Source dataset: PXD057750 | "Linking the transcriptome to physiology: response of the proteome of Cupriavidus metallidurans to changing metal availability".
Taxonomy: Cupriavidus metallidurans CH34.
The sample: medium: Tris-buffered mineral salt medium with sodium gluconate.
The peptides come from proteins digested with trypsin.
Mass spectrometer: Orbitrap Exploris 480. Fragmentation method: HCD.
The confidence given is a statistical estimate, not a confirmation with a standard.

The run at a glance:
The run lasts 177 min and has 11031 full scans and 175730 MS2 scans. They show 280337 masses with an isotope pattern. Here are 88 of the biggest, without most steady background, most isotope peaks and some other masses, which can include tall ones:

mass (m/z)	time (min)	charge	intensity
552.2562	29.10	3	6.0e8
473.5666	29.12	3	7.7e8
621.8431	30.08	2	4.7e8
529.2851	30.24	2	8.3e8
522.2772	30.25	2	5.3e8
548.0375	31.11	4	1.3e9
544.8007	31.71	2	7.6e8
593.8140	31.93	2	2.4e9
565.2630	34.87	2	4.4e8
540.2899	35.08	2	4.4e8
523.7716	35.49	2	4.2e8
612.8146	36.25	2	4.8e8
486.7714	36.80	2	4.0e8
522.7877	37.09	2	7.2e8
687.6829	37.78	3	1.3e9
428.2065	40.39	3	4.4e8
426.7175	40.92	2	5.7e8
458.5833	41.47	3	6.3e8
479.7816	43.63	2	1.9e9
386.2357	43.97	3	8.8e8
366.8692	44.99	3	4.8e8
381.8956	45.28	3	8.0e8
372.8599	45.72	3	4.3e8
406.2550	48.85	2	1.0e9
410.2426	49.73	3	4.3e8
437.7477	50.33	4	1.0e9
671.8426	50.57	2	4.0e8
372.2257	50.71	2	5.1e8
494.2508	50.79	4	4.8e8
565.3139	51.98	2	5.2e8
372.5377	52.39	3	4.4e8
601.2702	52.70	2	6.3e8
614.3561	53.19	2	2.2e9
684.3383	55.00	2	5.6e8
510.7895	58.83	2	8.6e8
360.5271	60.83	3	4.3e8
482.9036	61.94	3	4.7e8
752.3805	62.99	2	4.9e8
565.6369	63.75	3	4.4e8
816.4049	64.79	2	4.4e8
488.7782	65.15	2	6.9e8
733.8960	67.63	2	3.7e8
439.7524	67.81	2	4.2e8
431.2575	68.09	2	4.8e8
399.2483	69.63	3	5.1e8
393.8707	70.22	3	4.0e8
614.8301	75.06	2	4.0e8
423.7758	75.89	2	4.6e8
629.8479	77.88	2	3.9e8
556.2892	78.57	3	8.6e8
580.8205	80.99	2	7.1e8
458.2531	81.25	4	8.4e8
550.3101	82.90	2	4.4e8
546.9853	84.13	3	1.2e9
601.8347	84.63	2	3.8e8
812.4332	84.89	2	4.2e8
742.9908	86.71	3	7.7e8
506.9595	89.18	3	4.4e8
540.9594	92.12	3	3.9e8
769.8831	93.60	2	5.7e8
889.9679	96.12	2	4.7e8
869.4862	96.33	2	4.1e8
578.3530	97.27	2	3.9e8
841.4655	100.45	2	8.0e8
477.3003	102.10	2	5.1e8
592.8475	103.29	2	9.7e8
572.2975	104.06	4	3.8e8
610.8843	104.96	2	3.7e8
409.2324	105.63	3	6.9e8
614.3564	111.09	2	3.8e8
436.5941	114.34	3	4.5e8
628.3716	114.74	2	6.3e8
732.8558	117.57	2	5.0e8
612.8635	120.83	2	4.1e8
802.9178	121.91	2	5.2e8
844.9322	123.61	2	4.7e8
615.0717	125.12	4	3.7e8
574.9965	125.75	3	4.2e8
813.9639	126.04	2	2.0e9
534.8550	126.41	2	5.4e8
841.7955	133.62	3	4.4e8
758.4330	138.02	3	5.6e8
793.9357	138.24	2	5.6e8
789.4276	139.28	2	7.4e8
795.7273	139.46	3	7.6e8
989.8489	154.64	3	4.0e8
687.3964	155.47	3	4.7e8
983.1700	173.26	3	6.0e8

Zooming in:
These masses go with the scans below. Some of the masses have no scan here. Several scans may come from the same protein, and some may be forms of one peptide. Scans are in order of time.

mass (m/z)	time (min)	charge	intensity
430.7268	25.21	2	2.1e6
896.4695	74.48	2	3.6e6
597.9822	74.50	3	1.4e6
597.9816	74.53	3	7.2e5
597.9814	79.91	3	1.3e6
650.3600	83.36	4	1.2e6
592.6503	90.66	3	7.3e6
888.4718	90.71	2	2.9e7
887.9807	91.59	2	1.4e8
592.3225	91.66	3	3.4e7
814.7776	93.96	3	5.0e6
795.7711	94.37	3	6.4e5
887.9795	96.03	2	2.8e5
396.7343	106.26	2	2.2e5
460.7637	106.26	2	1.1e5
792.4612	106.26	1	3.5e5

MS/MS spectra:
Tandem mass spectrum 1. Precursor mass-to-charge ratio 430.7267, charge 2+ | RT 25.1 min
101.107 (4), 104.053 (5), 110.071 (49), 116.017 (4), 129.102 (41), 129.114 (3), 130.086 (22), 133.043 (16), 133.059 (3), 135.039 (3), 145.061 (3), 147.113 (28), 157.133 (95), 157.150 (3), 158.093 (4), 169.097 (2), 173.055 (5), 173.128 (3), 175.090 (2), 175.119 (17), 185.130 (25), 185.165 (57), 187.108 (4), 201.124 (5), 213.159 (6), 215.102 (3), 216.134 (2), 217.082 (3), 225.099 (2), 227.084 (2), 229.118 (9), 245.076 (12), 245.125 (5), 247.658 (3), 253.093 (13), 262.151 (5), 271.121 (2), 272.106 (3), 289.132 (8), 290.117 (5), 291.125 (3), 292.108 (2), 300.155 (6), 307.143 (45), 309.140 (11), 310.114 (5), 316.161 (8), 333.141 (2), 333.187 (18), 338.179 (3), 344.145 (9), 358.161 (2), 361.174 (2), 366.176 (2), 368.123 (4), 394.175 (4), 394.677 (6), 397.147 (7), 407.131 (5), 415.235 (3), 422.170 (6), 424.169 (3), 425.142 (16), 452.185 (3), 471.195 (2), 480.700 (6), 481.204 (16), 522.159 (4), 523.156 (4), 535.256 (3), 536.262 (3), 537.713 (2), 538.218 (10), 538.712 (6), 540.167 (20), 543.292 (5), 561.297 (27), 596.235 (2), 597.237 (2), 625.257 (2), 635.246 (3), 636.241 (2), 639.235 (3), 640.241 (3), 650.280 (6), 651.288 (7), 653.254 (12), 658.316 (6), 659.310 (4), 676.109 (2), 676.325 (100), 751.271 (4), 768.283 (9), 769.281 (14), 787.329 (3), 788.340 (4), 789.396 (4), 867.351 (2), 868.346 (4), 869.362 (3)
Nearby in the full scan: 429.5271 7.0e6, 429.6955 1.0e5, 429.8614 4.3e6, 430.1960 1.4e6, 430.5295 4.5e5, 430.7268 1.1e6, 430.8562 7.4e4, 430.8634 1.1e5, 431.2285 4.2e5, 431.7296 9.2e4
Plausible peptides:
1. ALDEVASR (prob. 0.99)
From: Malate dehydrogenase (mdh, Q1LKG0)
Annotation: 676.325 = y6 | 157.133 = a2 | 561.297 = y5 | 185.130 = b2 | 333.187 = y3 | 175.119 = y1 | 344.145 = int. DEV | 316.161 = y3-NH3 | 300.155 = b3 | 658.316 = y6-H2O | 245.125 = y2-NH3 | 262.151 = y2 | 543.292 = y5-H2O | 158.093 = y1-NH3 | 129.114 = immonium R | 358.161 = int. LDE

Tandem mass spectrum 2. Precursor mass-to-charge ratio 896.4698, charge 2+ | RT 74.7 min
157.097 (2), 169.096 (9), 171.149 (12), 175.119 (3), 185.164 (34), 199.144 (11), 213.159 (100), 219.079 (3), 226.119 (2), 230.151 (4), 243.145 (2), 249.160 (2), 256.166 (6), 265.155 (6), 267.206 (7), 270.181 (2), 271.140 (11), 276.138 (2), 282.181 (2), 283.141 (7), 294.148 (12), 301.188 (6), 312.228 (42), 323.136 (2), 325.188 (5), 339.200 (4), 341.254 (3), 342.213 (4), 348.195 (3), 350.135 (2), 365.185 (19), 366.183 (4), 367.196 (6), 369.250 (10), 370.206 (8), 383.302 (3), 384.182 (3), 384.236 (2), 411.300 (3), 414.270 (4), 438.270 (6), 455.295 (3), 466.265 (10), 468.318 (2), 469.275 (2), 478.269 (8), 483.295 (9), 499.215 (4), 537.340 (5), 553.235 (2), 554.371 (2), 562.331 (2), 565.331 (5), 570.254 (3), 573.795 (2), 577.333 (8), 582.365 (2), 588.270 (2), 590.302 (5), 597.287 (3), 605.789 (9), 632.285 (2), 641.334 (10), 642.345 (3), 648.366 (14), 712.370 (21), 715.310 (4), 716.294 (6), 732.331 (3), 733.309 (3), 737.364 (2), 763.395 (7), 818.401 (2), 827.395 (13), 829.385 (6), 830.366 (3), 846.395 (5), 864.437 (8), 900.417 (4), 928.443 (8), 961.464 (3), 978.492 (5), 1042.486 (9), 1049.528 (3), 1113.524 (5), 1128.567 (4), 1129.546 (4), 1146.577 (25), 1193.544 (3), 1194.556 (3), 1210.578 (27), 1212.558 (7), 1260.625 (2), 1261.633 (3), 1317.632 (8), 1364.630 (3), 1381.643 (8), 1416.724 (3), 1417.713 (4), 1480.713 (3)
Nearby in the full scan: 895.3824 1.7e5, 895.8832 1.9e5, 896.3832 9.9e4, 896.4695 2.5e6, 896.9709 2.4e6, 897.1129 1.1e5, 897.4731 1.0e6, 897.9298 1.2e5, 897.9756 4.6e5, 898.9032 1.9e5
Plausible peptides:
1. VLVVGNPANTN(+0.98)AYIAM(+15.99)K (prob. 0.99)
From: Malate dehydrogenase (mdh, Q1LKG0)
Annotation: 213.159 = b2 | 312.228 = b3 | 185.164 = a2 | 1210.578 = y11 | 1146.577 = y11-CH4SO | 712.370 = y6 | 365.185 = y3 | 827.395 = y7 | 171.149 = int. VV-CO | 294.148 = y2 | 199.144 = int. VV | 271.140 = int. VGN | 641.334 = y5 | 369.250 = int. LVVG | 605.789 = y11++ | 1042.486 = y9 | 169.096 = int. PA | 928.443 = y8 | 370.206 = int. VVGN | 1381.643 = y13 | 478.269 = y4 | 577.333 = y5-CH4SO | 763.395 = y7-CH4SO | 283.141 = int. NPA | 301.188 = y3-CH4SO | 256.166 = int. VVG | 978.492 = y9-CH4SO | 1113.524 = y10 | 565.331 = b6-NH3 | 499.215 = int. PANTN(+0.98) | 230.151 = y2-CH4SO | 414.270 = y4-CH4SO | 383.302 = a4 | 1194.556 = y11-NH3 iso1 | 1480.713 = y14 | 411.300 = b4 | 1193.544 = y11-NH3 | 219.079 = int. AM(+15.99) | 1049.528 = y10-CH4SO | 570.254 = int. PANTN(+0.98)A | 157.097 = int. VG | 276.138 = y2-H2O | 468.318 = b5 | 573.795 = y11-CH4SO++ | 1260.625 = y12-CH4SO | 350.135 = int. N(+0.98)AY | 582.365 = b6

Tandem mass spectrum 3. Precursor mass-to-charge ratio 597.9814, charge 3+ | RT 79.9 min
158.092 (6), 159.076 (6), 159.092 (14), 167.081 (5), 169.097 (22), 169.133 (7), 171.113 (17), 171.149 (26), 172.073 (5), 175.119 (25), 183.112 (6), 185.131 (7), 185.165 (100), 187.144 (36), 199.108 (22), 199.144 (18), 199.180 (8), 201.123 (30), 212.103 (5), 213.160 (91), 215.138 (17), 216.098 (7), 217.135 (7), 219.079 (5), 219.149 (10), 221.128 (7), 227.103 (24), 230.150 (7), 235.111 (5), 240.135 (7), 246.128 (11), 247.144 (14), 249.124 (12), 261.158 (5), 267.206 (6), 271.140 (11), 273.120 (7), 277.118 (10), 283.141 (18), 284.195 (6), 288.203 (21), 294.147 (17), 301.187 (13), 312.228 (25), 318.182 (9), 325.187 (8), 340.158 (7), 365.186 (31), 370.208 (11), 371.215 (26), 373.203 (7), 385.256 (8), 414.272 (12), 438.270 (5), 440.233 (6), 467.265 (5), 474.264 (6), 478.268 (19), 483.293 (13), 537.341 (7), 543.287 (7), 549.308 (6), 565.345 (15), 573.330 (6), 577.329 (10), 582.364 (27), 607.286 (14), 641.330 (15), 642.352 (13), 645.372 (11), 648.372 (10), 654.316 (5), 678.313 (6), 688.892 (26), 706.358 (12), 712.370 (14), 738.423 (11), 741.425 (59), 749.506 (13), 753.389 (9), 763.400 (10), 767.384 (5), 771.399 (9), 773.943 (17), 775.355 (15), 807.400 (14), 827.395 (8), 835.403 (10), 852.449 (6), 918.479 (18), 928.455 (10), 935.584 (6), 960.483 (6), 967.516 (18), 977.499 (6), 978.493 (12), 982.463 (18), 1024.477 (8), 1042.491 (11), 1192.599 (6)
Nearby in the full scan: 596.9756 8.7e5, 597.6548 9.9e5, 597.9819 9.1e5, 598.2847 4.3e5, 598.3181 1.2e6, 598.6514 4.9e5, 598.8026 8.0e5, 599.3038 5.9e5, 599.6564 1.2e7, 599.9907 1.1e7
The same neutral mass as scan 2, in a different charge state, but 5 min later. The peaks in common include that scan's y2, y3, y4, y5, y6, y7, y8 and y9.
Plausible peptides:
1. VLVVGNPANTN(+0.98)AYIAM(+15.99)K (prob. 0.95)
From: Malate dehydrogenase (mdh, Q1LKG0)
Annotation: 185.165 = a2 | 213.160 = b2 | 365.186 = y3 | 582.364 = b6 | 312.228 = b3 | 478.268 = y4 | 283.141 = int. NPA | 294.147 = y2 | 641.330 = y5 | 712.370 = y6 | 301.187 = y3-CH4SO | 414.272 = y4-CH4SO | 978.493 = y9-CH4SO | 1042.491 = y9 | 370.208 = int. VVGN | 271.140 = int. VGN | 277.118 = y2-NH3 | 928.455 = y8 | 648.372 = y6-CH4SO | 763.400 = y7-CH4SO | 827.395 = y7 | 1024.477 = y9-H2O | 230.150 = y2-CH4SO | 340.158 = int. GNPA

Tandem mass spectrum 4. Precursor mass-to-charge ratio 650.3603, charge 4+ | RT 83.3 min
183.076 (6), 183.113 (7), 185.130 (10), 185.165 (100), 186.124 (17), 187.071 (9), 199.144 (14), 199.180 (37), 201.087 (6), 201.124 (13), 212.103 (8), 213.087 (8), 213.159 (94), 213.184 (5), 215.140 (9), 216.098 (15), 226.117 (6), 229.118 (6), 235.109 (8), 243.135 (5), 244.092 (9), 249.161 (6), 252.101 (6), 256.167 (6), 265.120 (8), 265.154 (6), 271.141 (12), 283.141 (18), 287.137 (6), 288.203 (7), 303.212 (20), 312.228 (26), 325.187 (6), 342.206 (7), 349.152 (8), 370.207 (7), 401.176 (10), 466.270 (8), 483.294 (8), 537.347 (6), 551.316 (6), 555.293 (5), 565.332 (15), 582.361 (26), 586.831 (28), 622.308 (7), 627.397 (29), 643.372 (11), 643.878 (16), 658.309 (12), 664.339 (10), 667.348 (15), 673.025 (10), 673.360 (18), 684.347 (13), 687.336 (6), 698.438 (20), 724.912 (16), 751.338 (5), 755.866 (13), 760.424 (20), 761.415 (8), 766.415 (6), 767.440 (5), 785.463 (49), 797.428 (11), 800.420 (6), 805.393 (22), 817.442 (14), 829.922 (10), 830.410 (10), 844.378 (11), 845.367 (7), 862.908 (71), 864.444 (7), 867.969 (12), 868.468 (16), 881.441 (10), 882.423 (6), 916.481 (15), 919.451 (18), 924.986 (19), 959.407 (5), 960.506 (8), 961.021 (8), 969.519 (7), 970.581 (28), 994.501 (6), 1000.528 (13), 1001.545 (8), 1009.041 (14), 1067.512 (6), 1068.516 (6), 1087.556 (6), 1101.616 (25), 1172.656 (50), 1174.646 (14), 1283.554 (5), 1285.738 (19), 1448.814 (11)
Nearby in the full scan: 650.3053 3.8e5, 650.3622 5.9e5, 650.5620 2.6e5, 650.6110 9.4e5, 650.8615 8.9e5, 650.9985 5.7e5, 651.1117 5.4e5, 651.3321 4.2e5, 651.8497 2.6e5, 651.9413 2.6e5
Against scan 2, this peptide measures about 806.49 Da heavier. Recurring here: that scan's b2, b3 and b6. Moved by the same mass, divided by the ion's charge: that scan's y11++ to 1009.041 (y18++ here).
Plausible peptides:
1. VLVVGNPANTNAYIAMK(+57.02)SAPNLKR (prob. 0.90)
From: Malate dehydrogenase (mdh, Q1LKG0)
Annotation: 185.165 = a2 | 213.159 = b2 | 1172.656 = y10 | 785.463 = y7 | 627.397 = y5 | 586.831 = y10++ | 970.581 = y8 | 582.361 = b6 | 312.228 = b3 | 1101.616 = y9 | 760.424 = y13++ | 303.212 = y2 | 698.438 = y6 | 1285.738 = y11 | 924.986 = y16++ | 673.360 = y18+++ iso1 | 283.141 = int. NPA | 724.912 = y12++ | 868.468 = y15++ iso1 | 643.878 = y11++ iso1 | 916.481 = y16-NH3++ | 216.098 = int. NT | 565.332 = b6-NH3 | 1009.041 = y18++ | 817.442 = y14++ | 199.144 = int. VV | 1000.528 = y18-NH3++ | 867.969 = y15++ | 271.141 = int. VGN | 643.372 = y11++ | 1448.814 = y12 | 673.025 = y18+++ | 401.176 = int. ANTN | 185.130 = int. IA | 235.109 = int. AY | 960.506 = y17++ | 349.152 = int. NAY | 212.103 = int. NP | 370.207 = int. VVGN | 256.167 = int. VVG | 551.316 = y9++ | 287.137 = int. ANT | 325.187 = int. PNL | 767.440 = y7-H2O

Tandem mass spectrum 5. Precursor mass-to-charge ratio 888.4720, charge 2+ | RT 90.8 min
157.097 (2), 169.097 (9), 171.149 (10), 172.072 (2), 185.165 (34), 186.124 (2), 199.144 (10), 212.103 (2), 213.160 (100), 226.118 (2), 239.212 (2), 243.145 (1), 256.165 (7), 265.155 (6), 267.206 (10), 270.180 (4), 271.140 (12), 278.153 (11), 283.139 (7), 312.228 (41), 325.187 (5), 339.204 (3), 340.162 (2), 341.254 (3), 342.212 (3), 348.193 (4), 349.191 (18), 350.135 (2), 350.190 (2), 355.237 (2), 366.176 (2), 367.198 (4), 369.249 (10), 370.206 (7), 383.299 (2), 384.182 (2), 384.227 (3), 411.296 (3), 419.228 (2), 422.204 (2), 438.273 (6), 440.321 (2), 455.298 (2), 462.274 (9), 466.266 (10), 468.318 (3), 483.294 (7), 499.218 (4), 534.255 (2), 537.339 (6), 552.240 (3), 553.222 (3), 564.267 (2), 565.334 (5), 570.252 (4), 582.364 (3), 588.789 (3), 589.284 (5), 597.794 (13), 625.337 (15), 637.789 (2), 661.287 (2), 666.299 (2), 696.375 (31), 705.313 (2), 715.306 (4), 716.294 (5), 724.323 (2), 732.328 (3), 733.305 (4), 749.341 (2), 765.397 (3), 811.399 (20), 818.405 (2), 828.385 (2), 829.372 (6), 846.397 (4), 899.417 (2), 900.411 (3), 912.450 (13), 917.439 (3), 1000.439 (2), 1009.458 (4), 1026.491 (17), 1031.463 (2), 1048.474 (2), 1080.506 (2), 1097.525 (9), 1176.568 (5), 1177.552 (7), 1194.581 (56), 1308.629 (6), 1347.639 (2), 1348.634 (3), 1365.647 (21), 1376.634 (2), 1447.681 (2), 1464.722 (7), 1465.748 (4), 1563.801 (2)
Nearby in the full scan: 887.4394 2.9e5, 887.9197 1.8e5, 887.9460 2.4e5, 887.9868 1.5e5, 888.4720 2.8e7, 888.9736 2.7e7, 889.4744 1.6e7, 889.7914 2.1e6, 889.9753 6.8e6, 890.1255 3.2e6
Relative to scan 3, the neutral mass is about 15.99 Da lighter. The peaks in common include scan 3's b2, b3 and b6. Shifted by that mass: scan 3's y2 to 278.153, y3 to 349.191, y4 to 462.274, y5 to 625.337, y6 to 696.375.
Plausible peptides:
1. VLVVGNPANTN(+0.98)AYIAMK (prob. 0.99)
From: Malate dehydrogenase (mdh, Q1LKG0)
Annotation: 213.160 = b2 | 1194.581 = y11 | 312.228 = b3 | 185.165 = a2 | 696.375 = y6 | 1365.647 = y13 | 811.399 = y7 | 349.191 = y3 | 1026.491 = y9 | 625.337 = y5 | 912.450 = y8 | 597.794 = y11++ | 271.140 = int. VGN | 278.153 = y2 | 171.149 = int. VV-CO | 369.249 = int. LVVG | 199.144 = int. VV | 1097.525 = y10 | 169.097 = int. PA | 462.274 = y4 | 370.206 = int. VVGN | 256.165 = int. VVG | 1464.722 = y14 | 1177.552 = y11-NH3 | 283.139 = int. NPA | 1308.629 = y12 | 589.284 = y11-NH3++ | 1176.568 = y11-H2O | 565.334 = b6-NH3 | 570.252 = int. PANTN(+0.98)A | 348.193 = int. AYI | 499.218 = int. PANTN(+0.98) | 1009.458 = y9-NH3 | 582.364 = b6 | 411.296 = b4 | 1348.634 = y13-H2O iso1 | 468.318 = b5 | 588.789 = y11-H2O++ | 383.299 = a4 | 419.228 = int. AYIA | 1347.639 = y13-H2O | 212.103 = int. NP | 440.321 = a5 | 157.097 = int. VG | 350.135 = int. N(+0.98)AY | 1447.681 = y14-NH3 | 1080.506 = y10-NH3 | 340.162 = int. GNPA | 172.072 = int. GN

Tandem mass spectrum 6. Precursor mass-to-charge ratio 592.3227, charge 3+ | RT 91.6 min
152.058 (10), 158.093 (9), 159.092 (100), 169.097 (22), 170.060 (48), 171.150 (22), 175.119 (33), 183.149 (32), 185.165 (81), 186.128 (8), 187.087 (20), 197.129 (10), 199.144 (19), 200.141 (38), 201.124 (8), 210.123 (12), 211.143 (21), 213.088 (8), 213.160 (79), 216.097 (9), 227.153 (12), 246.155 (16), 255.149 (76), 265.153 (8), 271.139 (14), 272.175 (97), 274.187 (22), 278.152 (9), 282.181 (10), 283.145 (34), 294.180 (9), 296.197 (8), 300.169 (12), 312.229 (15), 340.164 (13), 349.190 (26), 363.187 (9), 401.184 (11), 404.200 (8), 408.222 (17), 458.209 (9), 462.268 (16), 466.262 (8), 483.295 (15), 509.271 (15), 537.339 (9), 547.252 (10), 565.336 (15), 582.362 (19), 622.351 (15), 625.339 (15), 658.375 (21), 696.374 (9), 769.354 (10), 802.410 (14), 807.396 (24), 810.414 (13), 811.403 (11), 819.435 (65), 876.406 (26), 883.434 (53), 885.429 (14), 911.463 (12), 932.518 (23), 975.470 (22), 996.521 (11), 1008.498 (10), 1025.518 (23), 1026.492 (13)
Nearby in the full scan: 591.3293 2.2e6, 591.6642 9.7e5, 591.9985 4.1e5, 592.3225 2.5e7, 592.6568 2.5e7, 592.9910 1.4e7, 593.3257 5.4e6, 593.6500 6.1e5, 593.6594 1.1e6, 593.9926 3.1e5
Relative to scan 5, the neutral mass is about 0.98 Da lighter. Shared peaks include that scan's b2, b3, b6, y2, y3, y4, y5 and y6. Shifted by that mass: that scan's y7 to 810.414, y8 to 911.463, y9 to 1025.518.
Plausible peptides:
1. VLVVGNPANTNAYIAMK (prob. 0.99)
From: Malate dehydrogenase (mdh, Q1LKG0)
Annotation: 185.165 = a2 | 213.160 = b2 | 349.190 = y3 | 1025.518 = y9 | 582.362 = b6 | 462.268 = y4 | 565.336 = b6-NH3 | 625.339 = y5 | 312.229 = b3 | 271.139 = int. VGN | 810.414 = y7 | 340.164 = int. GNPA | 911.463 = y8 | 696.374 = y6 | 278.152 = y2
Likely co-fragmented peptide: WLGGM(+15.99)LTNFK [z=2] - 294.180 = y2 | 300.169 = b2 | 408.222 = y3 | 509.271 = y4 | 622.351 = y5 | 883.434 = y8 | 996.521 = y9

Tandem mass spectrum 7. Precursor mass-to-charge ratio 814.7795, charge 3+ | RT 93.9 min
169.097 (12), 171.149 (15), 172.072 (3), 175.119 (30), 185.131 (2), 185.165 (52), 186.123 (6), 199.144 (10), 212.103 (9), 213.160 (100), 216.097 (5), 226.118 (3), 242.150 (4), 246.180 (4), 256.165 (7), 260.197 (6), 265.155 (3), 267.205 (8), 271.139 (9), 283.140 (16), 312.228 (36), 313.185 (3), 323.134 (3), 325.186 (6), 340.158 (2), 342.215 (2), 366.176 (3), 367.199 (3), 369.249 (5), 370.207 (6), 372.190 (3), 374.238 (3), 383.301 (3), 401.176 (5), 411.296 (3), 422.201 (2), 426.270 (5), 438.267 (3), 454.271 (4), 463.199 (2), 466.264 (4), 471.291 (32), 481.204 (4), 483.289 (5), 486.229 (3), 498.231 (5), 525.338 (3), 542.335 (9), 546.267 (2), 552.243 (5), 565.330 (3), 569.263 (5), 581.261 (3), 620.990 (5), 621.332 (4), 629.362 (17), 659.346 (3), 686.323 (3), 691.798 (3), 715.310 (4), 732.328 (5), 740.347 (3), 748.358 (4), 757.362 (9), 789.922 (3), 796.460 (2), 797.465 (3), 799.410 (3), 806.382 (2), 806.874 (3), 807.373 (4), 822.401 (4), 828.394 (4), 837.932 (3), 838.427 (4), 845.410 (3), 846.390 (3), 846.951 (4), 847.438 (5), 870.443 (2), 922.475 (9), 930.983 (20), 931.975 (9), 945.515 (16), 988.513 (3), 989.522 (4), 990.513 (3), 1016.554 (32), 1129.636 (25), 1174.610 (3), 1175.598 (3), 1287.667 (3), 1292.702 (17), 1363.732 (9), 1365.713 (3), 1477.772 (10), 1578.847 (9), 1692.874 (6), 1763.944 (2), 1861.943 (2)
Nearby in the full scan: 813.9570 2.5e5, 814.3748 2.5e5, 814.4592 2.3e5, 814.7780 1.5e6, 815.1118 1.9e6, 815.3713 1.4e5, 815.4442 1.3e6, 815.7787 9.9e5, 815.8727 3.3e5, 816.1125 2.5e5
Against scan 4, the neutral mass is about 156.10 Da lighter. The peaks in common include scan 4's b2 and b3. Moved by the same mass: scan 4's y5 to 471.291 (y4 here), y6 to 542.335 (y5 here), y7 to 629.362 (y6 here), y9 to 945.515 (y8 here), y10 to 1016.554 (y9 here).
Plausible peptides:
1. VLVVGNPANTNAYIAMK(+57.02)SAPNLK (prob. 0.75)
From: Malate dehydrogenase (mdh, Q1LKG0), if the peptide is right
Annotation: 213.160 = b2 | 185.165 = a2 | 312.228 = b3 | 1016.554 = y9 | 471.291 = y4 | 1129.636 = y10 | 930.983 = y17++ | 1292.702 = y11 | 629.362 = y6 | 283.140 = int. NPA | 945.515 = y8 | 171.149 = int. VV-CO | 169.097 = int. PA | 1477.772 = y13 | 199.144 = int. VV | 1363.732 = y12 | 542.335 = y5 | 212.103 = int. NP | 271.139 = int. VGN | 922.475 = y17-NH3++ | 1578.847 = y14 | 256.165 = int. VVG | 325.186 = int. PNL | 1692.874 = y15 | 260.197 = y2 | 370.207 = int. VVGN | 498.231 = int. PANTN | 369.249 = int. LVVG | 401.176 = int. ANTN | 216.097 = int. NT | 454.271 = y4-NH3 | 846.951 = y15++ | 838.427 = y15-NH3++ | 172.072 = int. GN | 383.301 = a4 | 789.922 = y14++ | 411.296 = b4 | 837.932 = y15-H2O++ | 374.238 = y3 | 565.330 = y10++ | 796.460 = y7-H2O

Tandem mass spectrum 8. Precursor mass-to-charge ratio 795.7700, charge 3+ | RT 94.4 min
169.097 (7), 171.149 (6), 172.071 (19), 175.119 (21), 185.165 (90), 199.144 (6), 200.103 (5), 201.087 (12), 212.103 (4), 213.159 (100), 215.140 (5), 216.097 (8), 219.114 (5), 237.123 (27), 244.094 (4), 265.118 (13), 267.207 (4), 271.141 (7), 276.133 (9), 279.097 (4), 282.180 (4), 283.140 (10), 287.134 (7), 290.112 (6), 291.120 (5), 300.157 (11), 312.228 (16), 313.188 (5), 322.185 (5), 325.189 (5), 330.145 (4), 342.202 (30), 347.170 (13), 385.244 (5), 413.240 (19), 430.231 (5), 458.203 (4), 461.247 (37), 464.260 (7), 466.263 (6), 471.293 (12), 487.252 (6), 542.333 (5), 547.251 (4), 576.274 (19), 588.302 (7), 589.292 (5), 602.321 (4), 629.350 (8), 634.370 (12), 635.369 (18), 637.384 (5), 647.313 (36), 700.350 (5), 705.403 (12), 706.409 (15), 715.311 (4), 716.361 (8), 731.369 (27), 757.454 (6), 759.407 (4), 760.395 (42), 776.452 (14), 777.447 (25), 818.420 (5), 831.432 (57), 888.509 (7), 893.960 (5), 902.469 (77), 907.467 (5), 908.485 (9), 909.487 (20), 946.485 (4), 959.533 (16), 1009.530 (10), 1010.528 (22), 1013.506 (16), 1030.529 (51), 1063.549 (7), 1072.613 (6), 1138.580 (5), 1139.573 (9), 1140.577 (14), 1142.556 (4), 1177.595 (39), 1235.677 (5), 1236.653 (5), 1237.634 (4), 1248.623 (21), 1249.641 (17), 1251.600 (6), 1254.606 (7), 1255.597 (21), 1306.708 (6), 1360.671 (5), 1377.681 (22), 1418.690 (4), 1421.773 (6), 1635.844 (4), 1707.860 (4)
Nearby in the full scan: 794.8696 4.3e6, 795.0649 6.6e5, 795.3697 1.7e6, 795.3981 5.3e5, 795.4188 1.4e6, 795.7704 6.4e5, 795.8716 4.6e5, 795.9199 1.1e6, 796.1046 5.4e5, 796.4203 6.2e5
Compared with scan 4, the neutral mass is about 213.12 Da lighter. Shared peaks include scan 4's b2 and b3. Shifted by that mass: scan 4's y8 to 757.454 (y7 here), y9 to 888.509 (y8 here), y10 to 959.533 (y9 here), y11 to 1072.613 (y10 here), y12 to 1235.677 (y11 here).
Plausible peptides:
1. VLVVGNPANTNAYIAMKSAPNLK (prob. 0.99)
From: Malate dehydrogenase (mdh, Q1LKG0)
Annotation: 213.159 = b2 | 185.165 = a2 | 902.469 = y17++ | 312.228 = b3 | 959.533 = y9 | 471.293 = y4 | 283.140 = int. NPA | 629.350 = y6 | 888.509 = y8 | 271.141 = int. VGN | 287.134 = int. ANT | 1063.549 = b21++ | 1306.708 = y12 | 1072.613 = y10 | 757.454 = y7 | 542.333 = y5 | 818.420 = y15++ | 1235.677 = y11 | 325.189 = int. PNL | 893.960 = y17-NH3++ | 1635.844 = y15

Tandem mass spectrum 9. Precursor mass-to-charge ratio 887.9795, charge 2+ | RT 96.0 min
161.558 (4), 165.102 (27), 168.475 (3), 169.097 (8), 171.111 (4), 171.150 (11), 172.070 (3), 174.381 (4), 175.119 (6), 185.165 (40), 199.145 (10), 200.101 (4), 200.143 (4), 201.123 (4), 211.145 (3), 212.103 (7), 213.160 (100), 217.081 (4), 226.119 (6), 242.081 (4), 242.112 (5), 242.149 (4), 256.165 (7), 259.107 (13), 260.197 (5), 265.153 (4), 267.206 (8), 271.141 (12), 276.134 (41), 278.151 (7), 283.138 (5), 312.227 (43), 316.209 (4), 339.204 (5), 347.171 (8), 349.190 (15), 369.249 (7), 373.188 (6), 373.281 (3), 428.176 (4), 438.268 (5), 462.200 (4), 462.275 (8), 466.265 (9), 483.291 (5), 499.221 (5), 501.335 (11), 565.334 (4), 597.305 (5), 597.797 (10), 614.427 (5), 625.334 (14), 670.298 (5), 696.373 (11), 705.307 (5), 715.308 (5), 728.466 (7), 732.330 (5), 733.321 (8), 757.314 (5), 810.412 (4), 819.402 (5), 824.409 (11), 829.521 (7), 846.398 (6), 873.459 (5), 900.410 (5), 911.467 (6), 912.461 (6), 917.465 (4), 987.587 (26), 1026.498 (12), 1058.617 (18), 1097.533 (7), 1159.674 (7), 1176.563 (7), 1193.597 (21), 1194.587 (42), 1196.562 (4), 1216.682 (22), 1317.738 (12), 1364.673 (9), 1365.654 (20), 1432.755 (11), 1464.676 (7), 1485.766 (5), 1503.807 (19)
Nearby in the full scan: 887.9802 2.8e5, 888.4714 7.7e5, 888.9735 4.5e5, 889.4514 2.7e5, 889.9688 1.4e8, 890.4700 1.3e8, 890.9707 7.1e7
Same neutral mass as scan 6, at another charge, but 4 min later. The peaks in common include scan 6's b3, y2, y3, y4, y5, y6, y7 and y8.
Plausible peptides:
1. VLVVGNPANTNAYIAMK (prob. 0.99)
From: Malate dehydrogenase (mdh, Q1LKG0)
Annotation: 213.160 = b2 | 312.227 = b3 | 185.165 = a2 | 1193.597 = y11 | 349.190 = y3 | 625.334 = y5 | 271.141 = int. VGN | 696.373 = y6 | 1364.673 = y13 | 462.275 = y4 | 369.249 = int. LVVG | 256.165 = int. VVG | 278.151 = y2 | 1176.563 = y11-NH3 | 911.467 = y8 | 283.138 = int. NPA | 597.305 = y11++ | 810.412 = y7 | 565.334 = b6-NH3

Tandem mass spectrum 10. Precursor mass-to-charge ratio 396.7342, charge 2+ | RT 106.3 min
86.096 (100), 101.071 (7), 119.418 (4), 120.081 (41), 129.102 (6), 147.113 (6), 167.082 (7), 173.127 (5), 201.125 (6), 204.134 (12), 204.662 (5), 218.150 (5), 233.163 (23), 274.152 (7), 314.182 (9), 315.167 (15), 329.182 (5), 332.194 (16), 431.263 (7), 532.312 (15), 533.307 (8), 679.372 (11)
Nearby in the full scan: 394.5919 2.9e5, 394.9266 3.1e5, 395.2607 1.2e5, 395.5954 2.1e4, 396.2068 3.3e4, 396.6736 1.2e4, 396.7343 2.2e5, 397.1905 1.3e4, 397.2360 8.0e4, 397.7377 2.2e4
Plausible peptides:
1. IFTVQGK (prob. 0.99)
From: Malate dehydrogenase (mdh, Q1LKG0)
Annotation: 86.096 = immonium L/I | 120.081 = immonium F | 233.163 = a2 | 332.194 = y3 | 532.312 = y5 | 315.167 = y3-NH3 | 204.134 = y2 | 679.372 = y6 | 314.182 = y3-H2O | 101.071 = immonium Q | 431.263 = y4 | 147.113 = y1 | 129.102 = y1-H2O | 201.125 = int. TV | 329.182 = int. TVQ | 173.127 = int. TV-CO

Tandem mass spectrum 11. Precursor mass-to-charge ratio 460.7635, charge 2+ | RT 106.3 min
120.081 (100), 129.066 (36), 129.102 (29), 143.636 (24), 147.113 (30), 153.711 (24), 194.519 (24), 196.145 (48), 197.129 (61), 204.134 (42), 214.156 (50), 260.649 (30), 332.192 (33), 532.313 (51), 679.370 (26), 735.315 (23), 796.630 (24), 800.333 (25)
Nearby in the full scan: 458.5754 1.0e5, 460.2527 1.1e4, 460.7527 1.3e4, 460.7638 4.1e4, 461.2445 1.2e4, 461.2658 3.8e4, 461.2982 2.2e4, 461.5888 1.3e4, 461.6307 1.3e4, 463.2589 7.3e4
Against scan 10, the neutral mass is about 128.06 Da heavier. The two peak together, so the shorter may have broken off the longer in the ion source. Recurring here: that scan's y1, y2, y3, y5 and y6.
Plausible peptides:
1. QIFTVQGK (prob. 0.99)
From: Malate dehydrogenase (mdh, Q1LKG0)
Annotation: 120.081 = immonium F | 532.313 = y5 | 214.156 = a2 | 204.134 = y2 | 332.192 = y3 | 147.113 = y1 | 129.102 = y1-H2O | 679.370 = y6

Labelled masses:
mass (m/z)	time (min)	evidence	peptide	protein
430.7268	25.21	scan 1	ALDEVASR	mdh
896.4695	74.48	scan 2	VLVVGNPANTN(+0.98)AYIAM(+15.99)K	mdh
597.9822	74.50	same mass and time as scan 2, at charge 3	VLVVGNPANTN(+0.98)AYIAM(+15.99)K	mdh
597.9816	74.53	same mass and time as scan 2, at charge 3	VLVVGNPANTN(+0.98)AYIAM(+15.99)K	mdh
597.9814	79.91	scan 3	VLVVGNPANTN(+0.98)AYIAM(+15.99)K	mdh
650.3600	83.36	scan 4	VLVVGNPANTNAYIAMK(+57.02)SAPNLKR	mdh
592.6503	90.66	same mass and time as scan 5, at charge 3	VLVVGNPANTN(+0.98)AYIAMK	mdh
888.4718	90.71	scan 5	VLVVGNPANTN(+0.98)AYIAMK	mdh
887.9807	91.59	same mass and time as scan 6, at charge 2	VLVVGNPANTNAYIAMK	mdh
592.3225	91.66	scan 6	VLVVGNPANTNAYIAMK	mdh
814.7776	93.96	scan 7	VLVVGNPANTNAYIAMK(+57.02)SAPNLK (uncertain)	mdh, if the peptide is right
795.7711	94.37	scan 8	VLVVGNPANTNAYIAMKSAPNLK	mdh
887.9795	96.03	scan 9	VLVVGNPANTNAYIAMK	mdh
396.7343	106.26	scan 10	IFTVQGK	mdh
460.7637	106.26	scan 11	QIFTVQGK	mdh
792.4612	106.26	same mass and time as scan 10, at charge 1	IFTVQGK	mdh

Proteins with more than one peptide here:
- Scans 1, 2, 3, 4, 5, 6, 8, 9, 10 and 11: 6 peptides of Malate dehydrogenase (mdh, Q1LKG0). These scans cover residues 108-123 and 127-150 of its 327 residues. Scan 7 may belong here too.